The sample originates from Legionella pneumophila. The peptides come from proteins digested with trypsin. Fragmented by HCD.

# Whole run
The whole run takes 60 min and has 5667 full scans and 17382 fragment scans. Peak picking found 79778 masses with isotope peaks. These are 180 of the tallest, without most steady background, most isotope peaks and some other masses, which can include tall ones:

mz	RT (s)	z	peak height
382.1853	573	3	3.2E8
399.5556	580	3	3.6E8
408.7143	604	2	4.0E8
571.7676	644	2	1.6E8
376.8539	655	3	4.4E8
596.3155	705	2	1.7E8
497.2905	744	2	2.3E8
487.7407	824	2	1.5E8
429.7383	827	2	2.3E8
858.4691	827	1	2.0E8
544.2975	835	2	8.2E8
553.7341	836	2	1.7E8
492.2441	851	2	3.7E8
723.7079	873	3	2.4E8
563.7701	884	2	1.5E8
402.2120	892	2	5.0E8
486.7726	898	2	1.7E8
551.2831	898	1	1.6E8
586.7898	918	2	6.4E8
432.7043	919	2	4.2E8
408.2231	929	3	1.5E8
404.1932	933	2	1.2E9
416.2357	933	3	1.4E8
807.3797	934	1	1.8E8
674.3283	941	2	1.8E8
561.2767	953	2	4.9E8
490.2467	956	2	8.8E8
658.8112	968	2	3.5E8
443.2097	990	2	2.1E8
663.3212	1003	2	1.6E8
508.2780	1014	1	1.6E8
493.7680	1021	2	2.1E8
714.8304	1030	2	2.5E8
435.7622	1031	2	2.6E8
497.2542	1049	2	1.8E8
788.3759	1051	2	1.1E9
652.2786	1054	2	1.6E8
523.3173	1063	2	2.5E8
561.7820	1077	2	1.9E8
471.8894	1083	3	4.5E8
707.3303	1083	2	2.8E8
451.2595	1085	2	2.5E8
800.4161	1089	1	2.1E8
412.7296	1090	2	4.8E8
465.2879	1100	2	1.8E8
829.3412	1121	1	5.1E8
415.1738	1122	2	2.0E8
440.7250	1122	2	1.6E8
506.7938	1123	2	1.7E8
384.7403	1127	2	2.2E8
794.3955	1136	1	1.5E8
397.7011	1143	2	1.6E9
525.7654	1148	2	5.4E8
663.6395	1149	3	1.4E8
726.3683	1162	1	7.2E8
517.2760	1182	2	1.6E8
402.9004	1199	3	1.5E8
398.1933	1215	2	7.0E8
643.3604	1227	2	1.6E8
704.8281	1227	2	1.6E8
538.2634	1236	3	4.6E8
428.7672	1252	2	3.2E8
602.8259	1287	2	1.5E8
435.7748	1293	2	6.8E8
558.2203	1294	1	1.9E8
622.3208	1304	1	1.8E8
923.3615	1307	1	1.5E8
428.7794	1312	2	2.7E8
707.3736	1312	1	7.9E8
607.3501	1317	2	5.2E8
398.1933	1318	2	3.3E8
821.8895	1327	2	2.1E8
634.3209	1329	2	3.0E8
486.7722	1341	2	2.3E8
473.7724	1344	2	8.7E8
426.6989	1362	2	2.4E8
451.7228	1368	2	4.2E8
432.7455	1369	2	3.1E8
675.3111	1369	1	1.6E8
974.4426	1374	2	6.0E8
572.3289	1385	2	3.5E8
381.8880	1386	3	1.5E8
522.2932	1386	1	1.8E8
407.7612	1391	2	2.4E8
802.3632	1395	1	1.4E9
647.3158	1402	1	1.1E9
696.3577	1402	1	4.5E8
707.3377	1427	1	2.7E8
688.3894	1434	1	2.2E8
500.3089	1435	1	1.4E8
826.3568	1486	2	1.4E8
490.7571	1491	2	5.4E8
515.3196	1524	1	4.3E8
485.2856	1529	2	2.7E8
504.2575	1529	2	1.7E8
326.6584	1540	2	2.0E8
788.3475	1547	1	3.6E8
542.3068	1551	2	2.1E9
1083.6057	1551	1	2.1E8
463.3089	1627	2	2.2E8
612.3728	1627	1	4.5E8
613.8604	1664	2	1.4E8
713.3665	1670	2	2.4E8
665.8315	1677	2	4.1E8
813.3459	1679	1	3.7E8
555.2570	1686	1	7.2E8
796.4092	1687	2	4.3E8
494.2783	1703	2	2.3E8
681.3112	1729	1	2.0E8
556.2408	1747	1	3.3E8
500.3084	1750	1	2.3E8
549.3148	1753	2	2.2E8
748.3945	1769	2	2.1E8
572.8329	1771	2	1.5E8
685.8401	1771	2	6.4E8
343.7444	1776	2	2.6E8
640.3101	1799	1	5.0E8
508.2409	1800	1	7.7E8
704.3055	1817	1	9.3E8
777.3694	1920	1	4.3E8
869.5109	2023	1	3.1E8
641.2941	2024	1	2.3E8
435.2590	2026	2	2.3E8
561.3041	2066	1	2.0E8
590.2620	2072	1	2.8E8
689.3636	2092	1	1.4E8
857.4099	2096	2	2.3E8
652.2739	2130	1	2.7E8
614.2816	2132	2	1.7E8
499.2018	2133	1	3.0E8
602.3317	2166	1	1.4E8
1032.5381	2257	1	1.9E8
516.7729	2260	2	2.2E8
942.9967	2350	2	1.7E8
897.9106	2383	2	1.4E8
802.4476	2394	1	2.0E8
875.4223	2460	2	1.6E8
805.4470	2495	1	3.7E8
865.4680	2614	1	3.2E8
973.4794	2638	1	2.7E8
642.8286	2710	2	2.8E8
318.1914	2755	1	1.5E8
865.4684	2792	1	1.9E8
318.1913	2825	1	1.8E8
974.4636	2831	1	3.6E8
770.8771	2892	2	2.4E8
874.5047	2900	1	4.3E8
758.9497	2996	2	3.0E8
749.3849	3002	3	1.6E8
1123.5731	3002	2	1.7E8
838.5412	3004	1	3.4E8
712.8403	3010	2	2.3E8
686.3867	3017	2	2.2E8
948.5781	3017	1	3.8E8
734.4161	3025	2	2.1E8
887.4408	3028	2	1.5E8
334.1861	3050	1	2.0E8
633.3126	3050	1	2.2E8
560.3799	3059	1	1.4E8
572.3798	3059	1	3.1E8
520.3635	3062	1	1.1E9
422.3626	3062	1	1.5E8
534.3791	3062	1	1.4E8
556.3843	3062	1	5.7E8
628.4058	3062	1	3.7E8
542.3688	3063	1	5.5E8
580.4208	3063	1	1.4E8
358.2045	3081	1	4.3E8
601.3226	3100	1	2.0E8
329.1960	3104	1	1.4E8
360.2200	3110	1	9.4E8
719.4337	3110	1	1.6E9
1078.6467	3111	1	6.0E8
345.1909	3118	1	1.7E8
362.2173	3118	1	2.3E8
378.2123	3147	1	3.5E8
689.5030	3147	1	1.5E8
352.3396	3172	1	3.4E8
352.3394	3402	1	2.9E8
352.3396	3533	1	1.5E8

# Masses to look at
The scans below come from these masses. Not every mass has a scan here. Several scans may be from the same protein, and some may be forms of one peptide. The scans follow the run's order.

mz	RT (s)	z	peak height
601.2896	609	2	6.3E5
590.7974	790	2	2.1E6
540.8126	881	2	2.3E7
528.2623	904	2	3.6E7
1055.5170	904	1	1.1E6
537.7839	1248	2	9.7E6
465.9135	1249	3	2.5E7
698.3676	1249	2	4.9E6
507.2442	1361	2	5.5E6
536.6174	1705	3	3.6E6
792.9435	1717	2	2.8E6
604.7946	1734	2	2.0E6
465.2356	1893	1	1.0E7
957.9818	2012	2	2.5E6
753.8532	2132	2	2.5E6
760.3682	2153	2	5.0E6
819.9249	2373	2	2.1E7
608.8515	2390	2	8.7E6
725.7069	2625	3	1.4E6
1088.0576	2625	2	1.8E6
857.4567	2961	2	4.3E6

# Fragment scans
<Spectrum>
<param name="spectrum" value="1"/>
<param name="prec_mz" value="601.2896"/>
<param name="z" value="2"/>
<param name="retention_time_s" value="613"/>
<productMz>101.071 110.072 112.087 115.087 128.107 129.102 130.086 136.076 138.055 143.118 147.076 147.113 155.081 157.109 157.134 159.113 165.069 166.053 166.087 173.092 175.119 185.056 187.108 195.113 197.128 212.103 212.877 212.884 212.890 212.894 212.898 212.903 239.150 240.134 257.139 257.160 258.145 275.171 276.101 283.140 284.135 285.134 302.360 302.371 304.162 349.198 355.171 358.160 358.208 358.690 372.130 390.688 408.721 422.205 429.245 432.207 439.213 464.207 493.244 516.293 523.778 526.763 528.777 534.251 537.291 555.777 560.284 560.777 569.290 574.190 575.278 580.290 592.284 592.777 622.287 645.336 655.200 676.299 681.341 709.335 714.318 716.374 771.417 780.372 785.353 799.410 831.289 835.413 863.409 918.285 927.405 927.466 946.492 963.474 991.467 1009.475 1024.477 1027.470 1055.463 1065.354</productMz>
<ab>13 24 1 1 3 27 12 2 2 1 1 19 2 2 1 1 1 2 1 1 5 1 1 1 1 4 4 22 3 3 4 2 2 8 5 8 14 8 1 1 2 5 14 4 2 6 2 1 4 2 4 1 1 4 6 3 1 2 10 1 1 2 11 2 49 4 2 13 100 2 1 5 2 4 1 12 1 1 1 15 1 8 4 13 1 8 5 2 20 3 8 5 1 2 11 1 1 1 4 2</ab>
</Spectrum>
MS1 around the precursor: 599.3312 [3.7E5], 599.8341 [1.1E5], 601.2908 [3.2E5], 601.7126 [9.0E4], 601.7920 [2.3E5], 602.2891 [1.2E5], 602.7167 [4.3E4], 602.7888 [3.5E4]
Assignments: [(147.113, "y1 +K"), (275.171, "y2 +Q"), (422.205, "y3 +M[Oxidation]"), (493.244, "y4 +A"), (622.287, "y5 +E"), (580.290, "b4"), (709.335, "b5 +E"), (355.171, "b5++"), (780.372, "b6 +A"), (390.688, "b6++"), (927.405, "b7 +M[Oxidation]"), (464.207, "b7++"), (1055.463, "b8 +Q"), (129.102, "y1-H2O"), (130.086, "y1-NH3"), (257.160, "y2-H2O"), (258.145, "y2-NH3"), (358.208, "y3-CH4SO"), (429.245, "y4-CH4SO"), (516.293, "b4-CH4SO"), (645.336, "b5-CH4SO"), (716.374, "b6-CH4SO"), (863.409, "b7-CH4SO"), (991.467, "b8-CH4SO"), (439.213, "a3"), (681.341, "a5"), (1027.470, "a8"), (569.290, "precursor-CH4SO++"), (592.284, "precursor-H2O++"), (592.777, "precursor-NH3++"), (101.071, "Q immonium"), (112.087, "R-NH3 immonium"), (136.076, "Y immonium")]
Leading candidate: RM[Oxidation]YLEAM[Oxidation]QK
How sure: very high, 99%

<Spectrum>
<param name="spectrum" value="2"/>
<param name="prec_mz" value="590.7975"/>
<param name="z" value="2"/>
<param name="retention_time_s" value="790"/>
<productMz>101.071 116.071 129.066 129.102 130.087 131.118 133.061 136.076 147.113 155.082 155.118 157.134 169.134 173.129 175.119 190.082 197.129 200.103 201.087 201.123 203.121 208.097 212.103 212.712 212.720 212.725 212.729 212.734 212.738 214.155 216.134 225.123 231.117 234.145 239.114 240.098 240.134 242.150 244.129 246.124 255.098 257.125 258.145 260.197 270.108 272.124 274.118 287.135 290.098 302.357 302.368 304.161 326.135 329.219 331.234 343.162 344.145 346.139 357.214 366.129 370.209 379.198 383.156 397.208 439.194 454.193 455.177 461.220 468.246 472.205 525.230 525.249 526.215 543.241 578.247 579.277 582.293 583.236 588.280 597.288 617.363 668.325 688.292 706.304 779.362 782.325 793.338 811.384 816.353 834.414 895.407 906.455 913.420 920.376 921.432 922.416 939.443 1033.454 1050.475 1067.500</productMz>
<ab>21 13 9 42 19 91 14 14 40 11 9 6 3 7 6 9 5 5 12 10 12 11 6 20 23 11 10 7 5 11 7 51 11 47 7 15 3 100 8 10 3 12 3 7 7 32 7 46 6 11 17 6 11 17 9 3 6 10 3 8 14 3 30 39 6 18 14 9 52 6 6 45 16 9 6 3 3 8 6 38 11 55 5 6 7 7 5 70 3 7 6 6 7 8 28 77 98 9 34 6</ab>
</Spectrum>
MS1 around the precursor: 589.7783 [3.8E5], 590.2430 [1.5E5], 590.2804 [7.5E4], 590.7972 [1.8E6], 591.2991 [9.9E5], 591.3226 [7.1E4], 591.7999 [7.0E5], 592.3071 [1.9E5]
Assignments: [(147.113, "y1 +K"), (234.145, "y2 +S"), (397.208, "y3 +Y"), (468.246, "y4 +A"), (597.288, "y5 +E"), (668.325, "y6 +A"), (811.384, "y7 +E[Methyl]"), (939.443, "y8 +Q"), (1067.500, "y9 +Q"), (242.150, "b2 +IQ"), (370.209, "b3 +Q"), (129.102, "y1-H2O"), (130.087, "y1-NH3"), (216.134, "y2-H2O"), (379.198, "y3-H2O"), (579.277, "y5-H2O"), (921.432, "y8-H2O"), (922.416, "y8-NH3"), (461.220, "y8-H2O++"), (1050.475, "y9-NH3"), (525.249, "y9-H2O++"), (225.123, "b2-NH3"), (214.155, "a2"), (201.087, "int. AE"), (244.129, "int. QE[Methyl]-CO"), (257.125, "int. QQ"), (272.124, "int. QE[Methyl]"), (326.135, "int. E[Methyl]AE-H2O"), (343.162, "int. QE[Methyl]A"), (344.145, "int. E[Methyl]AE"), (472.205, "int. QE[Methyl]AE"), (101.071, "Q immonium"), (136.076, "Y immonium")]
Leading candidate: IQQE[Methyl]AEAYSK
How sure: high, 90%

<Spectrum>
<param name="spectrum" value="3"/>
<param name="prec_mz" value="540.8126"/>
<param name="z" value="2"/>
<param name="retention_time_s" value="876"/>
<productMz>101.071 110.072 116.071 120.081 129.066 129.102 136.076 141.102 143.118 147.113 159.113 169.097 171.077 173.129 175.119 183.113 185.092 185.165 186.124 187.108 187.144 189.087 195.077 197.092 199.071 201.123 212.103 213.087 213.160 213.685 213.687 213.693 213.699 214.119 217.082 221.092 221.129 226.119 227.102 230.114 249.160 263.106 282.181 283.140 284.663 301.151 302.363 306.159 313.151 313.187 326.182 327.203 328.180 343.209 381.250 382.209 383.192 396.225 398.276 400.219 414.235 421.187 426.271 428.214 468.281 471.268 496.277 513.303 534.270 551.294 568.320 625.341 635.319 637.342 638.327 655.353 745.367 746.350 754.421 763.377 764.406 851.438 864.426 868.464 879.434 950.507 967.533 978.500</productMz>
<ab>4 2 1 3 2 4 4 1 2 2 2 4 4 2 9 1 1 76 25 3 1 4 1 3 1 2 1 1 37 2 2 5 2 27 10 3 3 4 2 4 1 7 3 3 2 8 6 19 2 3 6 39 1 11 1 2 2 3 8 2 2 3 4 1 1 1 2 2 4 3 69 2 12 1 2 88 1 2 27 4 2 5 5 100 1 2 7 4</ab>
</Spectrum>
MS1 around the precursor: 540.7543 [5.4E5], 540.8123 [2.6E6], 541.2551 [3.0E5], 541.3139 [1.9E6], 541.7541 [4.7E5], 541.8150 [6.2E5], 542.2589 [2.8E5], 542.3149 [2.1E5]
Assignments: [(175.119, "y1 +R"), (343.209, "y3 +PA"), (471.268, "y4 +Q"), (568.320, "y5 +P"), (284.663, "y5++"), (655.353, "y6 +S"), (328.180, "y6++"), (754.421, "y7 +V"), (868.464, "y8 +N"), (967.533, "y9 +V"), (213.160, "b2 +IV"), (327.203, "b3 +N"), (426.271, "b4 +V"), (513.303, "b5 +S"), (326.182, "y3-NH3"), (551.294, "y5-NH3"), (637.342, "y6-H2O"), (638.327, "y6-NH3"), (851.438, "y8-NH3"), (950.507, "y9-NH3"), (496.277, "b5-NH3"), (185.165, "a2"), (398.276, "a4"), (141.102, "int. PA-CO"), (159.113, "int. VS-CO"), (169.097, "int. PA"), (185.092, "int. SP"), (186.124, "int. VN-CO"), (187.108, "int. VS"), (214.119, "int. VN"), (226.119, "int. PQ"), (283.140, "int. NVS-H2O"), (301.151, "int. NVS"), (313.151, "int. SPQ"), (313.187, "int. VNV"), (400.219, "int. VNVS"), (101.071, "Q immonium")]
Leading candidate: IVNVSPQPAR
How sure: very high, 99%

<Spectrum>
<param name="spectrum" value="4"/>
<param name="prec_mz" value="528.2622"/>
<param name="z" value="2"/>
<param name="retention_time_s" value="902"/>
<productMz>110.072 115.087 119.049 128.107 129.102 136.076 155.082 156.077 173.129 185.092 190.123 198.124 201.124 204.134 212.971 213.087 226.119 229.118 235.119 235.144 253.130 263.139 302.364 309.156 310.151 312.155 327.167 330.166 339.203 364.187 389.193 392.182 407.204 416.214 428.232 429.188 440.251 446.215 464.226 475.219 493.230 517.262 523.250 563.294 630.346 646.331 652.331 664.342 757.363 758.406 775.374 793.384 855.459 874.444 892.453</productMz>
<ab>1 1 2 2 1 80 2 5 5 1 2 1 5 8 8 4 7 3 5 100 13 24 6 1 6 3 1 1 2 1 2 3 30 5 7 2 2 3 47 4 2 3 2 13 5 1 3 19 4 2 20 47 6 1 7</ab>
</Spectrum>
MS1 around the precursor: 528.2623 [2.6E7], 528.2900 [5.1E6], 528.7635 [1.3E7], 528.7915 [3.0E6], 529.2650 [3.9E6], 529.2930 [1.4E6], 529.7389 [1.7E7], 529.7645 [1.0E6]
Assignments: [(156.077, "y1 +H"), (253.130, "y2 +P"), (310.151, "y3 +G"), (407.204, "y4 +P"), (464.226, "y5 +G"), (563.294, "y6 +V"), (664.342, "y7 +T"), (793.384, "y8 +E"), (892.453, "y9 +V"), (263.139, "b2 +YV"), (392.182, "b3 +E"), (493.230, "b4 +T"), (235.119, "y2-H2O"), (389.193, "y4-H2O"), (646.331, "y7-H2O"), (775.374, "y8-H2O"), (874.444, "y9-H2O"), (475.219, "b4-H2O"), (235.144, "a2"), (364.187, "a3"), (155.082, "int. GP"), (173.129, "int. TV-CO"), (201.124, "int. TV"), (229.118, "int. VE"), (309.156, "int. GPGP"), (312.155, "int. VET-H2O"), (330.166, "int. VET"), (110.072, "H immonium"), (136.076, "Y immonium")]
Leading candidate: YVETVGPGPH
How sure: very high, 99%

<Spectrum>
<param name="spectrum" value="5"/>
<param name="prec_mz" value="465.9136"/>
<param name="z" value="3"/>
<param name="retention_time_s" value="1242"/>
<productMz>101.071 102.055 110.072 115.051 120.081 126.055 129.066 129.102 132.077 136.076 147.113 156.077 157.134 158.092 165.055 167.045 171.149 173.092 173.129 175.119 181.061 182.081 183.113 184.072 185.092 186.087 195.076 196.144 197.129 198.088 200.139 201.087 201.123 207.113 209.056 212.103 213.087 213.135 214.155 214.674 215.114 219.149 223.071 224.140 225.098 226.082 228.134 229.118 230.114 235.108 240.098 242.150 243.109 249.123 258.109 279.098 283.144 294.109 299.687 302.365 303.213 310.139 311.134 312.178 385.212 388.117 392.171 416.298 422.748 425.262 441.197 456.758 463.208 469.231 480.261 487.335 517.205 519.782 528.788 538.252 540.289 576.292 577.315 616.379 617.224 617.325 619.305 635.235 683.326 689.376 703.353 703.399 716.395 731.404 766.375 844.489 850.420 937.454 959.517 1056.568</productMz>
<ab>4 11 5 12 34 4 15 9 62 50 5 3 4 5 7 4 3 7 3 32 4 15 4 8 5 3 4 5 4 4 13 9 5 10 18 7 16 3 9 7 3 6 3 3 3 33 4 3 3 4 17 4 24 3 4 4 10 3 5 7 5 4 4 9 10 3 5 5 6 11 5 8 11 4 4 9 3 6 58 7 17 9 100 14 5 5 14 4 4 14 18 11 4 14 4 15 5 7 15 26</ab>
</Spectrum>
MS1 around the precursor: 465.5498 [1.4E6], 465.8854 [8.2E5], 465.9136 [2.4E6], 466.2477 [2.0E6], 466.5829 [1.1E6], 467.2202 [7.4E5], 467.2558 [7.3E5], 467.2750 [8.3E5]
Assignments: [(175.119, "y1 +R"), (303.213, "y2 +K"), (416.298, "y3 +L"), (487.335, "y4 +A"), (616.379, "y5 +E"), (731.404, "y6 +D"), (844.489, "y7 +L"), (422.748, "y7++"), (959.517, "y8 +D"), (480.261, "y8++"), (1056.568, "y9 +P"), (528.788, "y9++"), (577.315, "y10++ +P"), (385.212, "y10+++"), (243.109, "b2 +NQ"), (158.092, "y1-NH3"), (200.139, "y3-NH3++"), (299.687, "y5-H2O++"), (519.782, "y9-H2O++"), (225.098, "b2-H2O"), (226.082, "b2-NH3"), (215.114, "a2"), (310.139, "int. PPD"), (441.197, "int. PDLD"), (538.252, "int. PPDLD"), (101.071, "Q immonium"), (102.055, "E immonium")]
Leading candidate: NQPPDLDEALKR
How sure: very high, 99%

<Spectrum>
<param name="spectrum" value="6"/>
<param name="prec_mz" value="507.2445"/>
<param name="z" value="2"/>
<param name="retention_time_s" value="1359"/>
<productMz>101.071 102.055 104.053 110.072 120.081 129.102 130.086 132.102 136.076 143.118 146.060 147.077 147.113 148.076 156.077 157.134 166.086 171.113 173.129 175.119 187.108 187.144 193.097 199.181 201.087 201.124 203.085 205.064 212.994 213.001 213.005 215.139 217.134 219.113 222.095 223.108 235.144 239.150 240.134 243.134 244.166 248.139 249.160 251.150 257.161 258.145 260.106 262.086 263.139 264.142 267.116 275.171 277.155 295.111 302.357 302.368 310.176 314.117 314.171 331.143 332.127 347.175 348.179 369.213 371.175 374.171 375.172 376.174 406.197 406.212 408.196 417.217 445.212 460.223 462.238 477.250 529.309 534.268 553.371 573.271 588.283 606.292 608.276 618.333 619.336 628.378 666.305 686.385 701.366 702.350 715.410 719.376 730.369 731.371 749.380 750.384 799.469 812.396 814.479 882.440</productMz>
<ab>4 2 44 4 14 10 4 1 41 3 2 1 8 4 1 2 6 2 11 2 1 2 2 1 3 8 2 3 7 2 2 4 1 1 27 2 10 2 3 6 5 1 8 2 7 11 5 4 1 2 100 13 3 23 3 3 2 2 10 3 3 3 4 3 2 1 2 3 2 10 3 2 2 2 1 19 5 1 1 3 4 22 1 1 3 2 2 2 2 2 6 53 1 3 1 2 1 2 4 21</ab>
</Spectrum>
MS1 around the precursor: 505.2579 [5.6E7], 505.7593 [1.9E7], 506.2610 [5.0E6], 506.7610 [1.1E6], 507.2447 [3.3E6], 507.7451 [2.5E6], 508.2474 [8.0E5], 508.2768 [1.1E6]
Assignments: [(147.113, "y1 +K"), (275.171, "y2 +Q"), (406.212, "y3 +M"), (477.250, "y4 +A"), (606.292, "y5 +E"), (719.376, "y6 +L"), (882.440, "y7 +Y"), (295.111, "b2 +MY"), (408.196, "b3 +L"), (608.276, "b5 +EA"), (129.102, "y1-H2O"), (130.086, "y1-NH3"), (257.161, "y2-H2O"), (258.145, "y2-NH3"), (460.223, "y4-NH3"), (588.283, "y5-H2O"), (701.366, "y6-H2O"), (702.350, "y6-NH3"), (267.116, "a2"), (201.087, "int. EA"), (203.085, "int. AM"), (215.139, "int. LE-CO"), (243.134, "int. LE"), (249.160, "int. YL-CO"), (260.106, "int. MQ"), (277.155, "int. YL"), (314.117, "int. EAM-H2O"), (314.171, "int. LEA"), (331.143, "int. AMQ"), (332.127, "int. EAM"), (406.197, "int. YLE"), (445.212, "int. LEAM"), (101.071, "Q immonium"), (102.055, "E immonium"), (104.053, "M immonium"), (136.076, "Y immonium")]
Leading candidate: MYLEAMQK
How sure: very high, 99%

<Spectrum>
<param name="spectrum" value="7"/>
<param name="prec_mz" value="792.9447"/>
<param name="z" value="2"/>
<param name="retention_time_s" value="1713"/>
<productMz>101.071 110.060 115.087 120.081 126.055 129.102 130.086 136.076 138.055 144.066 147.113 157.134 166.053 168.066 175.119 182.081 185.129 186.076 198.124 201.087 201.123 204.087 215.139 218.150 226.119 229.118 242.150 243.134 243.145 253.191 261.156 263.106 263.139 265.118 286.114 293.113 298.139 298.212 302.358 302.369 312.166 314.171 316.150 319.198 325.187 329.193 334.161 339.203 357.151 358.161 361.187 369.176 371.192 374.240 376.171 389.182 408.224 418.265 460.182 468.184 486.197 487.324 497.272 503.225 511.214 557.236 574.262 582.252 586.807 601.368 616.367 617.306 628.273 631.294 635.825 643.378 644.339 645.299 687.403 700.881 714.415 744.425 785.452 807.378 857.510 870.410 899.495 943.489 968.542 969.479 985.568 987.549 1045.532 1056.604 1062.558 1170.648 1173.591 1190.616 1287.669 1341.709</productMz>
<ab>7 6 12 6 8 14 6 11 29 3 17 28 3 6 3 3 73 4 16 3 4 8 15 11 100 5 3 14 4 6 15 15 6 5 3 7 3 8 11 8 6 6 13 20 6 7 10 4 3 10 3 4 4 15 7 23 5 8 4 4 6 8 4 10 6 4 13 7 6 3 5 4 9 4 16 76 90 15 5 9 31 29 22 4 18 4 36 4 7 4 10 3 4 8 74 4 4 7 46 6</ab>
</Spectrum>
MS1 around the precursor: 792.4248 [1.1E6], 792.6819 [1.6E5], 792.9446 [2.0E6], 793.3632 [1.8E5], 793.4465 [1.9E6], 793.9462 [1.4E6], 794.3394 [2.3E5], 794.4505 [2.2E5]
Assignments: [(147.113, "y1 +K"), (218.150, "y2 +A"), (319.198, "y3 +T"), (418.265, "y4 +V"), (643.378, "y6 +PQ"), (714.415, "y7 +A"), (785.452, "y8 +A"), (899.495, "y9 +N"), (1062.558, "y10 +Y"), (1190.616, "y11 +Q"), (1287.669, "y12 +P"), (644.339, "y12++"), (700.881, "y13++ +L"), (185.129, "b2 +AL"), (298.212, "b3 +L"), (129.102, "y1-H2O"), (130.086, "y1-NH3"), (201.123, "y2-NH3"), (1045.532, "y10-NH3"), (1173.591, "y11-NH3"), (586.807, "y11-H2O++"), (635.825, "y12-NH3++"), (157.134, "a2"), (198.124, "int. PQ-CO"), (226.119, "int. PQ"), (325.187, "int. PQV"), (339.203, "int. LPQ"), (389.182, "int. PQY"), (497.272, "int. PQVTA"), (503.225, "int. PQYN"), (574.262, "int. PQYNA"), (645.299, "int. PQYNAA"), (101.071, "Q immonium"), (136.076, "Y immonium")]
Leading candidate: ALLPQYNAAPQVTAK
How sure: very high, 99%

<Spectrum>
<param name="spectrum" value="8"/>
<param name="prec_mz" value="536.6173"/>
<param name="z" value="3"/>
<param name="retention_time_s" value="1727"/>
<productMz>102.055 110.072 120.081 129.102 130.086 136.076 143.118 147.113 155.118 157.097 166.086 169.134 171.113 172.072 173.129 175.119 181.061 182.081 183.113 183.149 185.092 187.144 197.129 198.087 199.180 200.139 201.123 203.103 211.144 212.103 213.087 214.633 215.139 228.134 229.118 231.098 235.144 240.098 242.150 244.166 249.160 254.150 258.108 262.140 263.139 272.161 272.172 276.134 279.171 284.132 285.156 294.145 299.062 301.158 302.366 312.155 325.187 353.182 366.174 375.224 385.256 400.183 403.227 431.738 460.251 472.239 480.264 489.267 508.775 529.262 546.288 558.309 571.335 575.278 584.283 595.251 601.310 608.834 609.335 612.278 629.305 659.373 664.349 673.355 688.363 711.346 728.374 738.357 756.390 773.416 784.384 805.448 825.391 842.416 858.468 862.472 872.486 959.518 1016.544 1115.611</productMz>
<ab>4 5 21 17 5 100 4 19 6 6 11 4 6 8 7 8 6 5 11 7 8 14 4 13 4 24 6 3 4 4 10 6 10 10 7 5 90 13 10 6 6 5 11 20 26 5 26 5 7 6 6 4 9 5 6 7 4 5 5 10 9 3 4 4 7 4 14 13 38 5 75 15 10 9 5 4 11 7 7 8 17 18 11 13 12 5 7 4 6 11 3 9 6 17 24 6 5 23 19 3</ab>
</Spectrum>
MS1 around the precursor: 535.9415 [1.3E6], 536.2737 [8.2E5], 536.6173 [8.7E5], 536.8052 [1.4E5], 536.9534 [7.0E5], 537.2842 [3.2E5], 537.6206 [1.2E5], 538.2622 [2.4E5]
Compared with scan 4, the neutral mass is about 552.32 Da heavier. Recurring here: that scan's b2. Shifted by that mass: that scan's y2 to 805.448 (y6 here), y3 to 862.472 (y7 here), y4 to 959.518 (y8 here), y5 to 1016.544 (y9 here), y6 to 1115.611 (y10 here).
Assignments: [(175.119, "y1 +R"), (272.172, "y2 +P"), (385.256, "y3 +I"), (571.335, "y4 +W"), (805.448, "y6 +PH"), (403.227, "y6++"), (862.472, "y7 +G"), (431.738, "y7++"), (959.518, "y8 +P"), (480.264, "y8++"), (1016.544, "y9 +G"), (508.775, "y9++"), (1115.611, "y10 +V"), (558.309, "y10++"), (608.834, "y11++ +T"), (673.355, "y12++ +E"), (263.139, "b2 +YV"), (664.349, "y12-H2O++"), (235.144, "a2"), (212.103, "int. GPG"), (254.150, "int. VGP"), (102.055, "E immonium"), (110.072, "H immonium"), (136.076, "Y immonium"), (609.335, "y11++ M+1")]
Leading candidate: YVETVGPGPHWIPR
How sure: very high, 99%

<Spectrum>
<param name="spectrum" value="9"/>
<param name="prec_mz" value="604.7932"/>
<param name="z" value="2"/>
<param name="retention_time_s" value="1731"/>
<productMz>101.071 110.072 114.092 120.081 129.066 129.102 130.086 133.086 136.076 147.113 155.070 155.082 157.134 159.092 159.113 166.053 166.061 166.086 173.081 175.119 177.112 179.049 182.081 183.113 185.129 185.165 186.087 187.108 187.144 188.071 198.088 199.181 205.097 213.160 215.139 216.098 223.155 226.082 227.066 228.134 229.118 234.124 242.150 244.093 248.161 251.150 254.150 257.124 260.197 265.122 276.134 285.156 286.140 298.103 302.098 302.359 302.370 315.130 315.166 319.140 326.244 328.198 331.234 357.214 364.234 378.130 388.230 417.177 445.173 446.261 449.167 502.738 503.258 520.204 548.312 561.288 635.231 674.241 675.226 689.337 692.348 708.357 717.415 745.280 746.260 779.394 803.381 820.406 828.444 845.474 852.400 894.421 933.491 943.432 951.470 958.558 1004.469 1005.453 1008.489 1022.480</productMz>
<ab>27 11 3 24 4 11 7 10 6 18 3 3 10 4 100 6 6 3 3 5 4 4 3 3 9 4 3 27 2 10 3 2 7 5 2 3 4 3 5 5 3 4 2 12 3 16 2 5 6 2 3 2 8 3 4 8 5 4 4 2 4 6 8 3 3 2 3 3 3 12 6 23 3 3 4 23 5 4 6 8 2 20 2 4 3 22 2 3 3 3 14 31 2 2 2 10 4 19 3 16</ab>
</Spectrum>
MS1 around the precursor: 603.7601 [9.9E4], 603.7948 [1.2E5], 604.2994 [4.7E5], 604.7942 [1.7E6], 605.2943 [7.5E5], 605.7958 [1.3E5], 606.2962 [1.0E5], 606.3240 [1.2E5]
Assignments: [(147.113, "y1 +K"), (260.197, "y2 +I"), (331.234, "y3 +A"), (446.261, "y4 +D"), (561.288, "y5 +D"), (708.357, "y6 +F"), (779.394, "y7 +A"), (894.421, "y8 +D"), (1022.480, "y9 +Q"), (187.108, "b2 +SV"), (315.166, "b3 +Q"), (129.102, "y1-H2O"), (130.086, "y1-NH3"), (1004.469, "y9-H2O"), (1005.453, "y9-NH3"), (502.738, "y9-H2O++"), (159.113, "a2"), (157.134, "int. AI-CO"), (185.129, "int. AI"), (216.098, "int. QD-CO"), (228.134, "int. VQ"), (244.093, "int. QD"), (302.098, "int. DDA"), (315.130, "int. QDA"), (378.130, "int. FDD"), (449.167, "int. DAFD"), (101.071, "Q immonium"), (120.081, "F immonium")]
Leading candidate: SVQDAFDDAIK
How sure: very high, 99%

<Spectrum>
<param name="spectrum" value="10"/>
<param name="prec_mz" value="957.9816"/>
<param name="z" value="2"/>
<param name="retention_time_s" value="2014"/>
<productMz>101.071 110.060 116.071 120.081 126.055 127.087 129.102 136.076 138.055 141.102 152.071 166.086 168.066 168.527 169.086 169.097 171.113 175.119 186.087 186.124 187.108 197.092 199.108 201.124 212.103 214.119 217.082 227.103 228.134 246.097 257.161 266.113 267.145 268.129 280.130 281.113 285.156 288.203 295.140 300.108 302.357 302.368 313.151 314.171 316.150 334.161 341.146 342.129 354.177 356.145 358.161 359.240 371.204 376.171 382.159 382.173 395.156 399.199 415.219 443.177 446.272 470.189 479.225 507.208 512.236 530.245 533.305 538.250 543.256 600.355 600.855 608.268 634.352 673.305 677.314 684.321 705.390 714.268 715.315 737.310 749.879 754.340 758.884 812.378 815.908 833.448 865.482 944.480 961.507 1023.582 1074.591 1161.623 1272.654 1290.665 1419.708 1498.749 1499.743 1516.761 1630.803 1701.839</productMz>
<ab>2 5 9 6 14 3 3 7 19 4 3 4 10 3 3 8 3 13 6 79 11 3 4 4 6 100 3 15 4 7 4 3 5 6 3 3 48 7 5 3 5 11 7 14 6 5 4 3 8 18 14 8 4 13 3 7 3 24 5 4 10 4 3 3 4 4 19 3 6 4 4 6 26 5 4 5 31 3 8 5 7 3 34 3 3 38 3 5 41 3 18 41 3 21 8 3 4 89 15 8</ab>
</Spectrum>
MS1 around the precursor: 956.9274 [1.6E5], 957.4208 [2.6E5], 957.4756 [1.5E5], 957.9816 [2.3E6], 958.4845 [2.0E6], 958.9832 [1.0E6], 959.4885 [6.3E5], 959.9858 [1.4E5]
Assignments: [(175.119, "y1 +R"), (288.203, "y2 +L"), (359.240, "y3 +A"), (446.272, "y4 +S"), (533.305, "y5 +S"), (634.352, "y6 +T"), (705.390, "y7 +A"), (833.448, "y8 +Q"), (961.507, "y9 +Q"), (1074.591, "y10 +L"), (1161.623, "y11 +S"), (1290.665, "y12 +E"), (1419.708, "y13 +E"), (1516.761, "y14 +P"), (758.884, "y14++"), (1630.803, "y15 +N"), (815.908, "y15++"), (1701.839, "y16 +A"), (214.119, "b2 +NV"), (285.156, "b3 +A"), (399.199, "b4 +N"), (754.340, "b7 +PEE"), (944.480, "y9-NH3"), (1272.654, "y12-H2O"), (1498.749, "y14-H2O"), (1499.743, "y14-NH3"), (749.879, "y14-H2O++"), (197.092, "b2-NH3"), (267.145, "b3-H2O"), (268.129, "b3-NH3"), (382.173, "b4-NH3"), (479.225, "b5-NH3"), (608.268, "b6-NH3"), (737.310, "b7-NH3"), (186.124, "a2"), (257.161, "a3"), (371.204, "a4"), (171.113, "int. VA"), (186.087, "int. AN"), (199.108, "int. PE-CO"), (201.124, "int. SL"), (212.103, "int. NP"), (217.082, "int. ES"), (227.103, "int. PE"), (341.146, "int. NPE"), (356.145, "int. PEE"), (443.177, "int. PEES"), (470.189, "int. NPEE"), (684.321, "int. PEESLQ"), (101.071, "Q immonium")]
Leading candidate: NVANPEESLQQATSSALR
How sure: very high, 99%

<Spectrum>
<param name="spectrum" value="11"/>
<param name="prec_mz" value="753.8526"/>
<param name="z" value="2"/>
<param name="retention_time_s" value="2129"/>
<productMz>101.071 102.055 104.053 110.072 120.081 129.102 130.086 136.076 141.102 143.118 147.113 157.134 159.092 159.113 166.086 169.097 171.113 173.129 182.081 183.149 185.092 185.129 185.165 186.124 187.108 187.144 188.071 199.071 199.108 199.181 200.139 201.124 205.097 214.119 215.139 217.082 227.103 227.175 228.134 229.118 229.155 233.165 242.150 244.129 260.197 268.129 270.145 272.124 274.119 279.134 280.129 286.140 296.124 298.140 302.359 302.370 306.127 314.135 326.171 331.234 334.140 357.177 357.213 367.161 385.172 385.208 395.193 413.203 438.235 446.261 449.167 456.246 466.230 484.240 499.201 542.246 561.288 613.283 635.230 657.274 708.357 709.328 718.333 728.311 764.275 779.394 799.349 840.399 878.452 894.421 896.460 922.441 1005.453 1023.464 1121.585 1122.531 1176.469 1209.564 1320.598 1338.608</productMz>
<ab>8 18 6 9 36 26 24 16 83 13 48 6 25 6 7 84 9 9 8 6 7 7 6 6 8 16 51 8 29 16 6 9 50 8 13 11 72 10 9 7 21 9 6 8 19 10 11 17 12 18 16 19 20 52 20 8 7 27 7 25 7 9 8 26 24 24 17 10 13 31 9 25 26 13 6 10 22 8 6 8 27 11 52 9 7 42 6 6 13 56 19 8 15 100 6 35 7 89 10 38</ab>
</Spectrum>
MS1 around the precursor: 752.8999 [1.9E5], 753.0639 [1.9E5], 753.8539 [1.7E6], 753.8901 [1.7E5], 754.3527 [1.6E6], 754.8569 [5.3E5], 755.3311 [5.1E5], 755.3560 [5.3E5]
Compared with scan 9, this peptide measures about 298.12 Da heavier. Recurring here: scan 9's y1, y2, y3, y4, y5, y6, y7 and y8. Moved by the same mass: scan 9's b3 to 613.283 (b6 here).
Assignments: [(147.113, "y1 +K"), (260.197, "y2 +I"), (331.234, "y3 +A"), (446.261, "y4 +D"), (561.288, "y5 +D"), (708.357, "y6 +F"), (779.394, "y7 +A"), (894.421, "y8 +D"), (1023.464, "y9 +Q[Deamidated]"), (1122.531, "y10 +V"), (1209.564, "y11 +S"), (1338.608, "y12 +E"), (718.333, "y13++ +P"), (169.097, "b2 +AP"), (298.140, "b3 +E"), (385.172, "b4 +S"), (484.240, "b5 +V"), (613.283, "b6 +Q[Deamidated]"), (728.311, "b7 +D"), (799.349, "b8 +A"), (1176.469, "b11 +FDD"), (129.102, "y1-H2O"), (130.086, "y1-NH3"), (1005.453, "y9-H2O"), (1320.598, "y12-H2O"), (709.328, "y13-H2O++"), (280.129, "b3-H2O"), (367.161, "b4-H2O"), (466.230, "b5-H2O"), (141.102, "a2"), (270.145, "a3"), (357.177, "a4"), (456.246, "a5"), (157.134, "int. AI-CO"), (159.113, "int. SV-CO"), (185.129, "int. AI"), (187.108, "int. SV"), (199.071, "int. ES-H2O"), (199.108, "int. PE-CO"), (201.124, "int. VQ[Deamidated]-CO"), (217.082, "int. ES"), (227.103, "int. PE"), (229.118, "int. VQ[Deamidated]"), (296.124, "int. PES-H2O"), (314.135, "int. PES"), (334.140, "int. DAF"), (413.203, "int. PESV"), (449.167, "int. DAFD"), (542.246, "int. PESVQ[Deamidated]"), (657.274, "int. PESVQ[Deamidated]D"), (102.055, "E immonium"), (120.081, "F immonium")]
Leading candidate: APESVQ[Deamidated]DAFDDAIK
How sure: very high, 99%

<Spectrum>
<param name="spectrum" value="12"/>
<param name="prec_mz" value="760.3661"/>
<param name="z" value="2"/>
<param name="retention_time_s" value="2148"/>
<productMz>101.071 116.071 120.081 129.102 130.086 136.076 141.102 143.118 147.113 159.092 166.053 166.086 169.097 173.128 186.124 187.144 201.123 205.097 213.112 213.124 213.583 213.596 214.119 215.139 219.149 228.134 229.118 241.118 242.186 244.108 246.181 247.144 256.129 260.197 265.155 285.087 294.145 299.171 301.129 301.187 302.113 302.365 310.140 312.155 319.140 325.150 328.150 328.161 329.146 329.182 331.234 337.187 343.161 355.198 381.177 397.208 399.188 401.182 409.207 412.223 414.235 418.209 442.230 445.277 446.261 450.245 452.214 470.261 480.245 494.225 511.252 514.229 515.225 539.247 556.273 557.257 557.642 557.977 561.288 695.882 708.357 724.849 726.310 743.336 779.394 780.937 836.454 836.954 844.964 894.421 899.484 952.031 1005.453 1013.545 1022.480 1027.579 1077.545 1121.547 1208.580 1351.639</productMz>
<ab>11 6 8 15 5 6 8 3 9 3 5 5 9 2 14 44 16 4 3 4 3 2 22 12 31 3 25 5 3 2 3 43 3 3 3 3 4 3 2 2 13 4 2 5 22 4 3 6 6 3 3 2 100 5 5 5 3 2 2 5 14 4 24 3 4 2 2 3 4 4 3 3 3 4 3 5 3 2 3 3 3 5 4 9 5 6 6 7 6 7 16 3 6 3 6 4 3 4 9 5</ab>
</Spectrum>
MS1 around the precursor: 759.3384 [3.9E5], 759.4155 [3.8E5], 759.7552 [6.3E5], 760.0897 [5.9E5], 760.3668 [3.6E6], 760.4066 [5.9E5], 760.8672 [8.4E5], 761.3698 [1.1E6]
Against scan 11, this peptide measures about 13.03 Da heavier. Recurring here: that scan's y1, y2, y3, y4, y5, y6, y7 and y8. Moved by the same mass, divided by the ion's charge: scan 11's y12 to 1351.639, y13++ to 724.849.
Assignments: [(147.113, "y1 +K"), (260.197, "y2 +I"), (331.234, "y3 +A"), (446.261, "y4 +D"), (561.288, "y5 +D"), (708.357, "y6 +F"), (779.394, "y7 +A"), (894.421, "y8 +D"), (1022.480, "y9 +Q"), (1121.547, "y10 +V"), (1208.580, "y11 +S"), (1351.639, "y12 +E[Methyl]"), (724.849, "y13++ +P"), (169.097, "b2 +AP"), (312.155, "b3 +E[Methyl]"), (399.188, "b4 +S"), (129.102, "y1-H2O"), (130.086, "y1-NH3"), (242.186, "y2-H2O"), (1005.453, "y9-NH3"), (294.145, "b3-H2O"), (381.177, "b4-H2O"), (480.245, "b5-H2O"), (141.102, "a2"), (101.071, "Q immonium"), (120.081, "F immonium")]
Leading candidate: APE[Methyl]SVQDAFDDAIK
How sure: high, 90%

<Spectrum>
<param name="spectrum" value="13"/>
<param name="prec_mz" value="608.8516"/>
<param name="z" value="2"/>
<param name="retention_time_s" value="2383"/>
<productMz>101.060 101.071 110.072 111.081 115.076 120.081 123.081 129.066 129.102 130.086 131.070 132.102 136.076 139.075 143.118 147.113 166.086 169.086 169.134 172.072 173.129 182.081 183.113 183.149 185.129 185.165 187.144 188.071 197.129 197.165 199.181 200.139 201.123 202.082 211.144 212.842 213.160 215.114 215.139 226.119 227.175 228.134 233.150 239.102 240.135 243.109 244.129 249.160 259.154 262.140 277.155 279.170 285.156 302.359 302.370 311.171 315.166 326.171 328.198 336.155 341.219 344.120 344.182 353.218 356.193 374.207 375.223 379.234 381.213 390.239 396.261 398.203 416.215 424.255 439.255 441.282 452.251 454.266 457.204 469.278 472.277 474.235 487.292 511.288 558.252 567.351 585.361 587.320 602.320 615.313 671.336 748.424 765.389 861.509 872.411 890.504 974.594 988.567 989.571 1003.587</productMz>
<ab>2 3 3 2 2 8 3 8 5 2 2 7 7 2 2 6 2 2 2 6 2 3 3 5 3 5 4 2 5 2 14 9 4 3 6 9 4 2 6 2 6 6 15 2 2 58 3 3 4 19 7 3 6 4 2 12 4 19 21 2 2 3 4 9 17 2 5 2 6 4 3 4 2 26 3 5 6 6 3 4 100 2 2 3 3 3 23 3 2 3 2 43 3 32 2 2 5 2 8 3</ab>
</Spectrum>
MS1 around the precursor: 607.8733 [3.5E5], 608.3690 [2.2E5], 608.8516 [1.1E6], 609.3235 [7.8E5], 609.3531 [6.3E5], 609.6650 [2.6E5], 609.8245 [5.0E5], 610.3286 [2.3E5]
Assignments: [(147.113, "y1 +K"), (262.140, "y2 +D"), (375.223, "y3 +L"), (472.277, "y4 +P"), (585.361, "y5 +L"), (748.424, "y6 +Y"), (861.509, "y7 +L"), (974.594, "y8 +L"), (129.066, "b2 +AG"), (243.109, "b3 +N"), (356.193, "b4 +L"), (469.278, "b5 +L"), (129.102, "y1-H2O"), (130.086, "y1-NH3"), (244.129, "y2-H2O"), (454.266, "y4-H2O"), (567.351, "y5-H2O"), (452.251, "b5-NH3"), (615.313, "b6-NH3"), (101.071, "a2"), (215.114, "a3"), (328.198, "a4"), (441.282, "a5"), (172.072, "int. GN"), (183.149, "int. LP-CO"), (199.181, "int. LL-CO"), (200.139, "int. NL-CO"), (211.144, "int. LP"), (227.175, "int. LL"), (228.134, "int. NL"), (249.160, "int. LY-CO"), (277.155, "int. LY"), (285.156, "int. GNL"), (326.171, "int. PLD"), (341.219, "int. NLL"), (374.207, "int. YLP"), (390.239, "int. LLY"), (439.255, "int. LPLD"), (487.292, "int. LYLP"), (136.076, "Y immonium")]
Leading candidate: AGNLLYLPLDK
How sure: very high, 99%

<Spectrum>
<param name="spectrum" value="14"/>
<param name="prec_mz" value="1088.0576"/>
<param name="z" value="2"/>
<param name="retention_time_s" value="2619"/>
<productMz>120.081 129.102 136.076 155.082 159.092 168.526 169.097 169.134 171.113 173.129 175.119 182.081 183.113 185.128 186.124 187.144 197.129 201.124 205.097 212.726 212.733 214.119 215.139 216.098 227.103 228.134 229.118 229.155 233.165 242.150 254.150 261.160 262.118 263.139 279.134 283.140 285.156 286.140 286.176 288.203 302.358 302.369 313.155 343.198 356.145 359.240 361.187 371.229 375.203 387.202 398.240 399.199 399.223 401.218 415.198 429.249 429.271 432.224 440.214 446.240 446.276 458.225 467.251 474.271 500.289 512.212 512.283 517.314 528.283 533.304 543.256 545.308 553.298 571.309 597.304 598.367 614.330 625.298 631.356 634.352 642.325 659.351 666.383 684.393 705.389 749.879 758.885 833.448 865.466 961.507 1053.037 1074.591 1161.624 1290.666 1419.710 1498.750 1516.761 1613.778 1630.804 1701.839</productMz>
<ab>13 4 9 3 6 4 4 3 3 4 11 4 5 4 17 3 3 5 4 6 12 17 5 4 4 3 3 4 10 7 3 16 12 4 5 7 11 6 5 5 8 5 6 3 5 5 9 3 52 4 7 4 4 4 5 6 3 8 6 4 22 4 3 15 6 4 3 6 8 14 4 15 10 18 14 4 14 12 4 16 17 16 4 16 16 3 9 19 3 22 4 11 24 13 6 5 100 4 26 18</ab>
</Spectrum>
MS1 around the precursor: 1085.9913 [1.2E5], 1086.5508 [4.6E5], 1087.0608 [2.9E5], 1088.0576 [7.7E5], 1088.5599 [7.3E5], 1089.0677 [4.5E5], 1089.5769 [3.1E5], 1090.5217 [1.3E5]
Against scan 10, this peptide measures about 260.15 Da heavier. The peaks in common include scan 10's y10, y11, y12, y13, y14, y14++, y15 and y16. Moved by the same mass: scan 10's b2 to 474.271 (b4 here), b3 to 545.308 (b5 here), b4 to 659.351 (b6 here).
Assignments: [(175.119, "y1 +R"), (288.203, "y2 +L"), (359.240, "y3 +A"), (446.276, "y4 +S"), (533.304, "y5 +S"), (634.352, "y6 +T"), (705.389, "y7 +A"), (833.448, "y8 +Q"), (961.507, "y9 +Q"), (1074.591, "y10 +L"), (1161.624, "y11 +S"), (1290.666, "y12 +E"), (1419.710, "y13 +E"), (1516.761, "y14 +P"), (758.885, "y14++"), (1630.804, "y15 +N"), (1701.839, "y16 +A"), (261.160, "b2 +LF"), (375.203, "b3 +N"), (474.271, "b4 +V"), (545.308, "b5 +A"), (659.351, "b6 +N"), (429.249, "y4-NH3"), (1498.750, "y14-H2O"), (749.879, "y14-H2O++"), (1613.778, "y15-NH3"), (528.283, "b5-NH3"), (642.325, "b6-NH3"), (233.165, "a2"), (517.314, "a5"), (631.356, "a6"), (171.113, "int. VA"), (173.129, "int. SL-CO"), (183.113, "int. SL-H2O"), (185.128, "int. AL"), (186.124, "int. NV-CO"), (201.124, "int. SL"), (214.119, "int. NV"), (227.103, "int. PE"), (242.150, "int. LQ"), (262.118, "int. FN"), (283.140, "int. ANP"), (285.156, "int. NVA"), (356.145, "int. PEE"), (361.187, "int. FNV"), (399.199, "int. NVAN"), (432.224, "int. FNVA"), (458.225, "int. ESLQ"), (120.081, "F immonium")]
Leading candidate: LFNVANPEESLQQATSSALR
How sure: very high, 99%

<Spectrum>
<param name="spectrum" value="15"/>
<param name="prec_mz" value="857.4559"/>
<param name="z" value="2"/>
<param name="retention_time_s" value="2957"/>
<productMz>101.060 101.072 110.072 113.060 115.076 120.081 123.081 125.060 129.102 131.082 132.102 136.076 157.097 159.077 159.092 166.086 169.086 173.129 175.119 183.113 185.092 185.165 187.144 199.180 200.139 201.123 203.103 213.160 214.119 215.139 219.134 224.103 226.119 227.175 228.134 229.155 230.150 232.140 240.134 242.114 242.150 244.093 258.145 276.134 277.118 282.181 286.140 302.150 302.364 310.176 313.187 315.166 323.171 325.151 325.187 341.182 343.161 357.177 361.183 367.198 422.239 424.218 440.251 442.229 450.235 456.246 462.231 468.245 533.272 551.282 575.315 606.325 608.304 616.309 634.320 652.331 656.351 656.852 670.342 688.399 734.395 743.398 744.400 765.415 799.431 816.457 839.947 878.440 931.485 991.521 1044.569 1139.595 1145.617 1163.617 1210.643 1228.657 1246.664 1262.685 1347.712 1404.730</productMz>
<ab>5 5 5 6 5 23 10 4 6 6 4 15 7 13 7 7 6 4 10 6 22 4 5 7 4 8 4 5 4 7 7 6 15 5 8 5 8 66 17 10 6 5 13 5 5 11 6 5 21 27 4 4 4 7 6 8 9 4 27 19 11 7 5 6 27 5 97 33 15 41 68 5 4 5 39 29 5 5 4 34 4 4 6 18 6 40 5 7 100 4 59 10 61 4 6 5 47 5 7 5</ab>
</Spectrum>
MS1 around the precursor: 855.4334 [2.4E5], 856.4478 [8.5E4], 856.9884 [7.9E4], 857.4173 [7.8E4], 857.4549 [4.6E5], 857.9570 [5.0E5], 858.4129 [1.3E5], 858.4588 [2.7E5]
Assignments: [(175.119, "y1 +R"), (232.140, "y2 +G"), (361.183, "y3 +E"), (462.231, "y4 +T"), (575.315, "y5 +I"), (688.399, "y6 +I"), (816.457, "y7 +Q"), (931.485, "y8 +D"), (1044.569, "y9 +L"), (1145.617, "y10 +T"), (1246.664, "y11 +T"), (1347.712, "y12 +T"), (1404.730, "y13 +G"), (310.176, "b3 +[Gln->pyro-Glu]-QVV"), (367.198, "b4 +G"), (468.245, "b5 +T"), (670.342, "b7 +TT"), (1139.595, "b11"), (799.431, "y7-NH3"), (1228.657, "y11-H2O"), (743.398, "y14-H2O++"), (450.235, "b5-H2O"), (551.282, "b6-H2O"), (652.331, "b7-H2O"), (765.415, "b8-H2O"), (183.113, "a2"), (282.181, "a3"), (440.251, "a5"), (129.102, "int. VG-CO"), (131.082, "int. GT-CO"), (157.097, "int. VG"), (159.077, "int. GT"), (185.092, "int. TT-H2O"), (187.144, "int. TL-CO"), (199.180, "int. II-CO"), (203.103, "int. TT"), (215.139, "int. TL"), (227.175, "int. II"), (240.134, "int. VGT-H2O"), (242.150, "int. QI"), (244.093, "int. DQ"), (258.145, "int. VGT"), (357.177, "int. LDQ"), (101.072, "Q immonium")]
Leading candidate: [Gln->pyro-Glu]-QVVGTTTLDQIITEGR
How sure: very high, 99%

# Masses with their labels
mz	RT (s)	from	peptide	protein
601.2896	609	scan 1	RM[Oxidation]YLEAM[Oxidation]QK	hflK
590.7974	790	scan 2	IQQE[Methyl]AEAYSK	hflK
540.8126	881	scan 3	IVNVSPQPAR	hflK
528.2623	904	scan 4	YVETVGPGPH	hflK
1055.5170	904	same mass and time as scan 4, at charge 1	YVETVGPGPH	hflK
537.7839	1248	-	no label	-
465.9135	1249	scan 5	NQPPDLDEALKR	hflK
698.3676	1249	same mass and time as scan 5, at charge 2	NQPPDLDEALKR	hflK
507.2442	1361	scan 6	MYLEAMQK	hflK
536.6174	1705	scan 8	YVETVGPGPHWIPR	hflK
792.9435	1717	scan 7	ALLPQYNAAPQVTAK	hflK
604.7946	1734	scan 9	SVQDAFDDAIK	hflK
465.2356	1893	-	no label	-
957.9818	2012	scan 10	NVANPEESLQQATSSALR	hflK
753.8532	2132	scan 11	APESVQ[Deamidated]DAFDDAIK	hflK
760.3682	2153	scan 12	APE[Methyl]SVQDAFDDAIK	hflK
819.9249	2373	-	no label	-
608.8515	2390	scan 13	AGNLLYLPLDK	hflK
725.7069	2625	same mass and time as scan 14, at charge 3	LFNVANPEESLQQATSSALR	hflK
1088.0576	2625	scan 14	LFNVANPEESLQQATSSALR	hflK
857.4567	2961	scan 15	[Gln->pyro-Glu]-QVVGTTTLDQIITEGR	hflK

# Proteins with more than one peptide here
- Scans 1, 2, 3, 4, 5, 6, 7, 8, 9, 10, 11, 12, 13, 14 and 15: 14 peptides of Protein HflK (hflK, Q5ZY88). These scans cover residues 17-28, 91-104, 151-186, 210-233, 263-272, 287-310 and 324-334 of its 380 residues.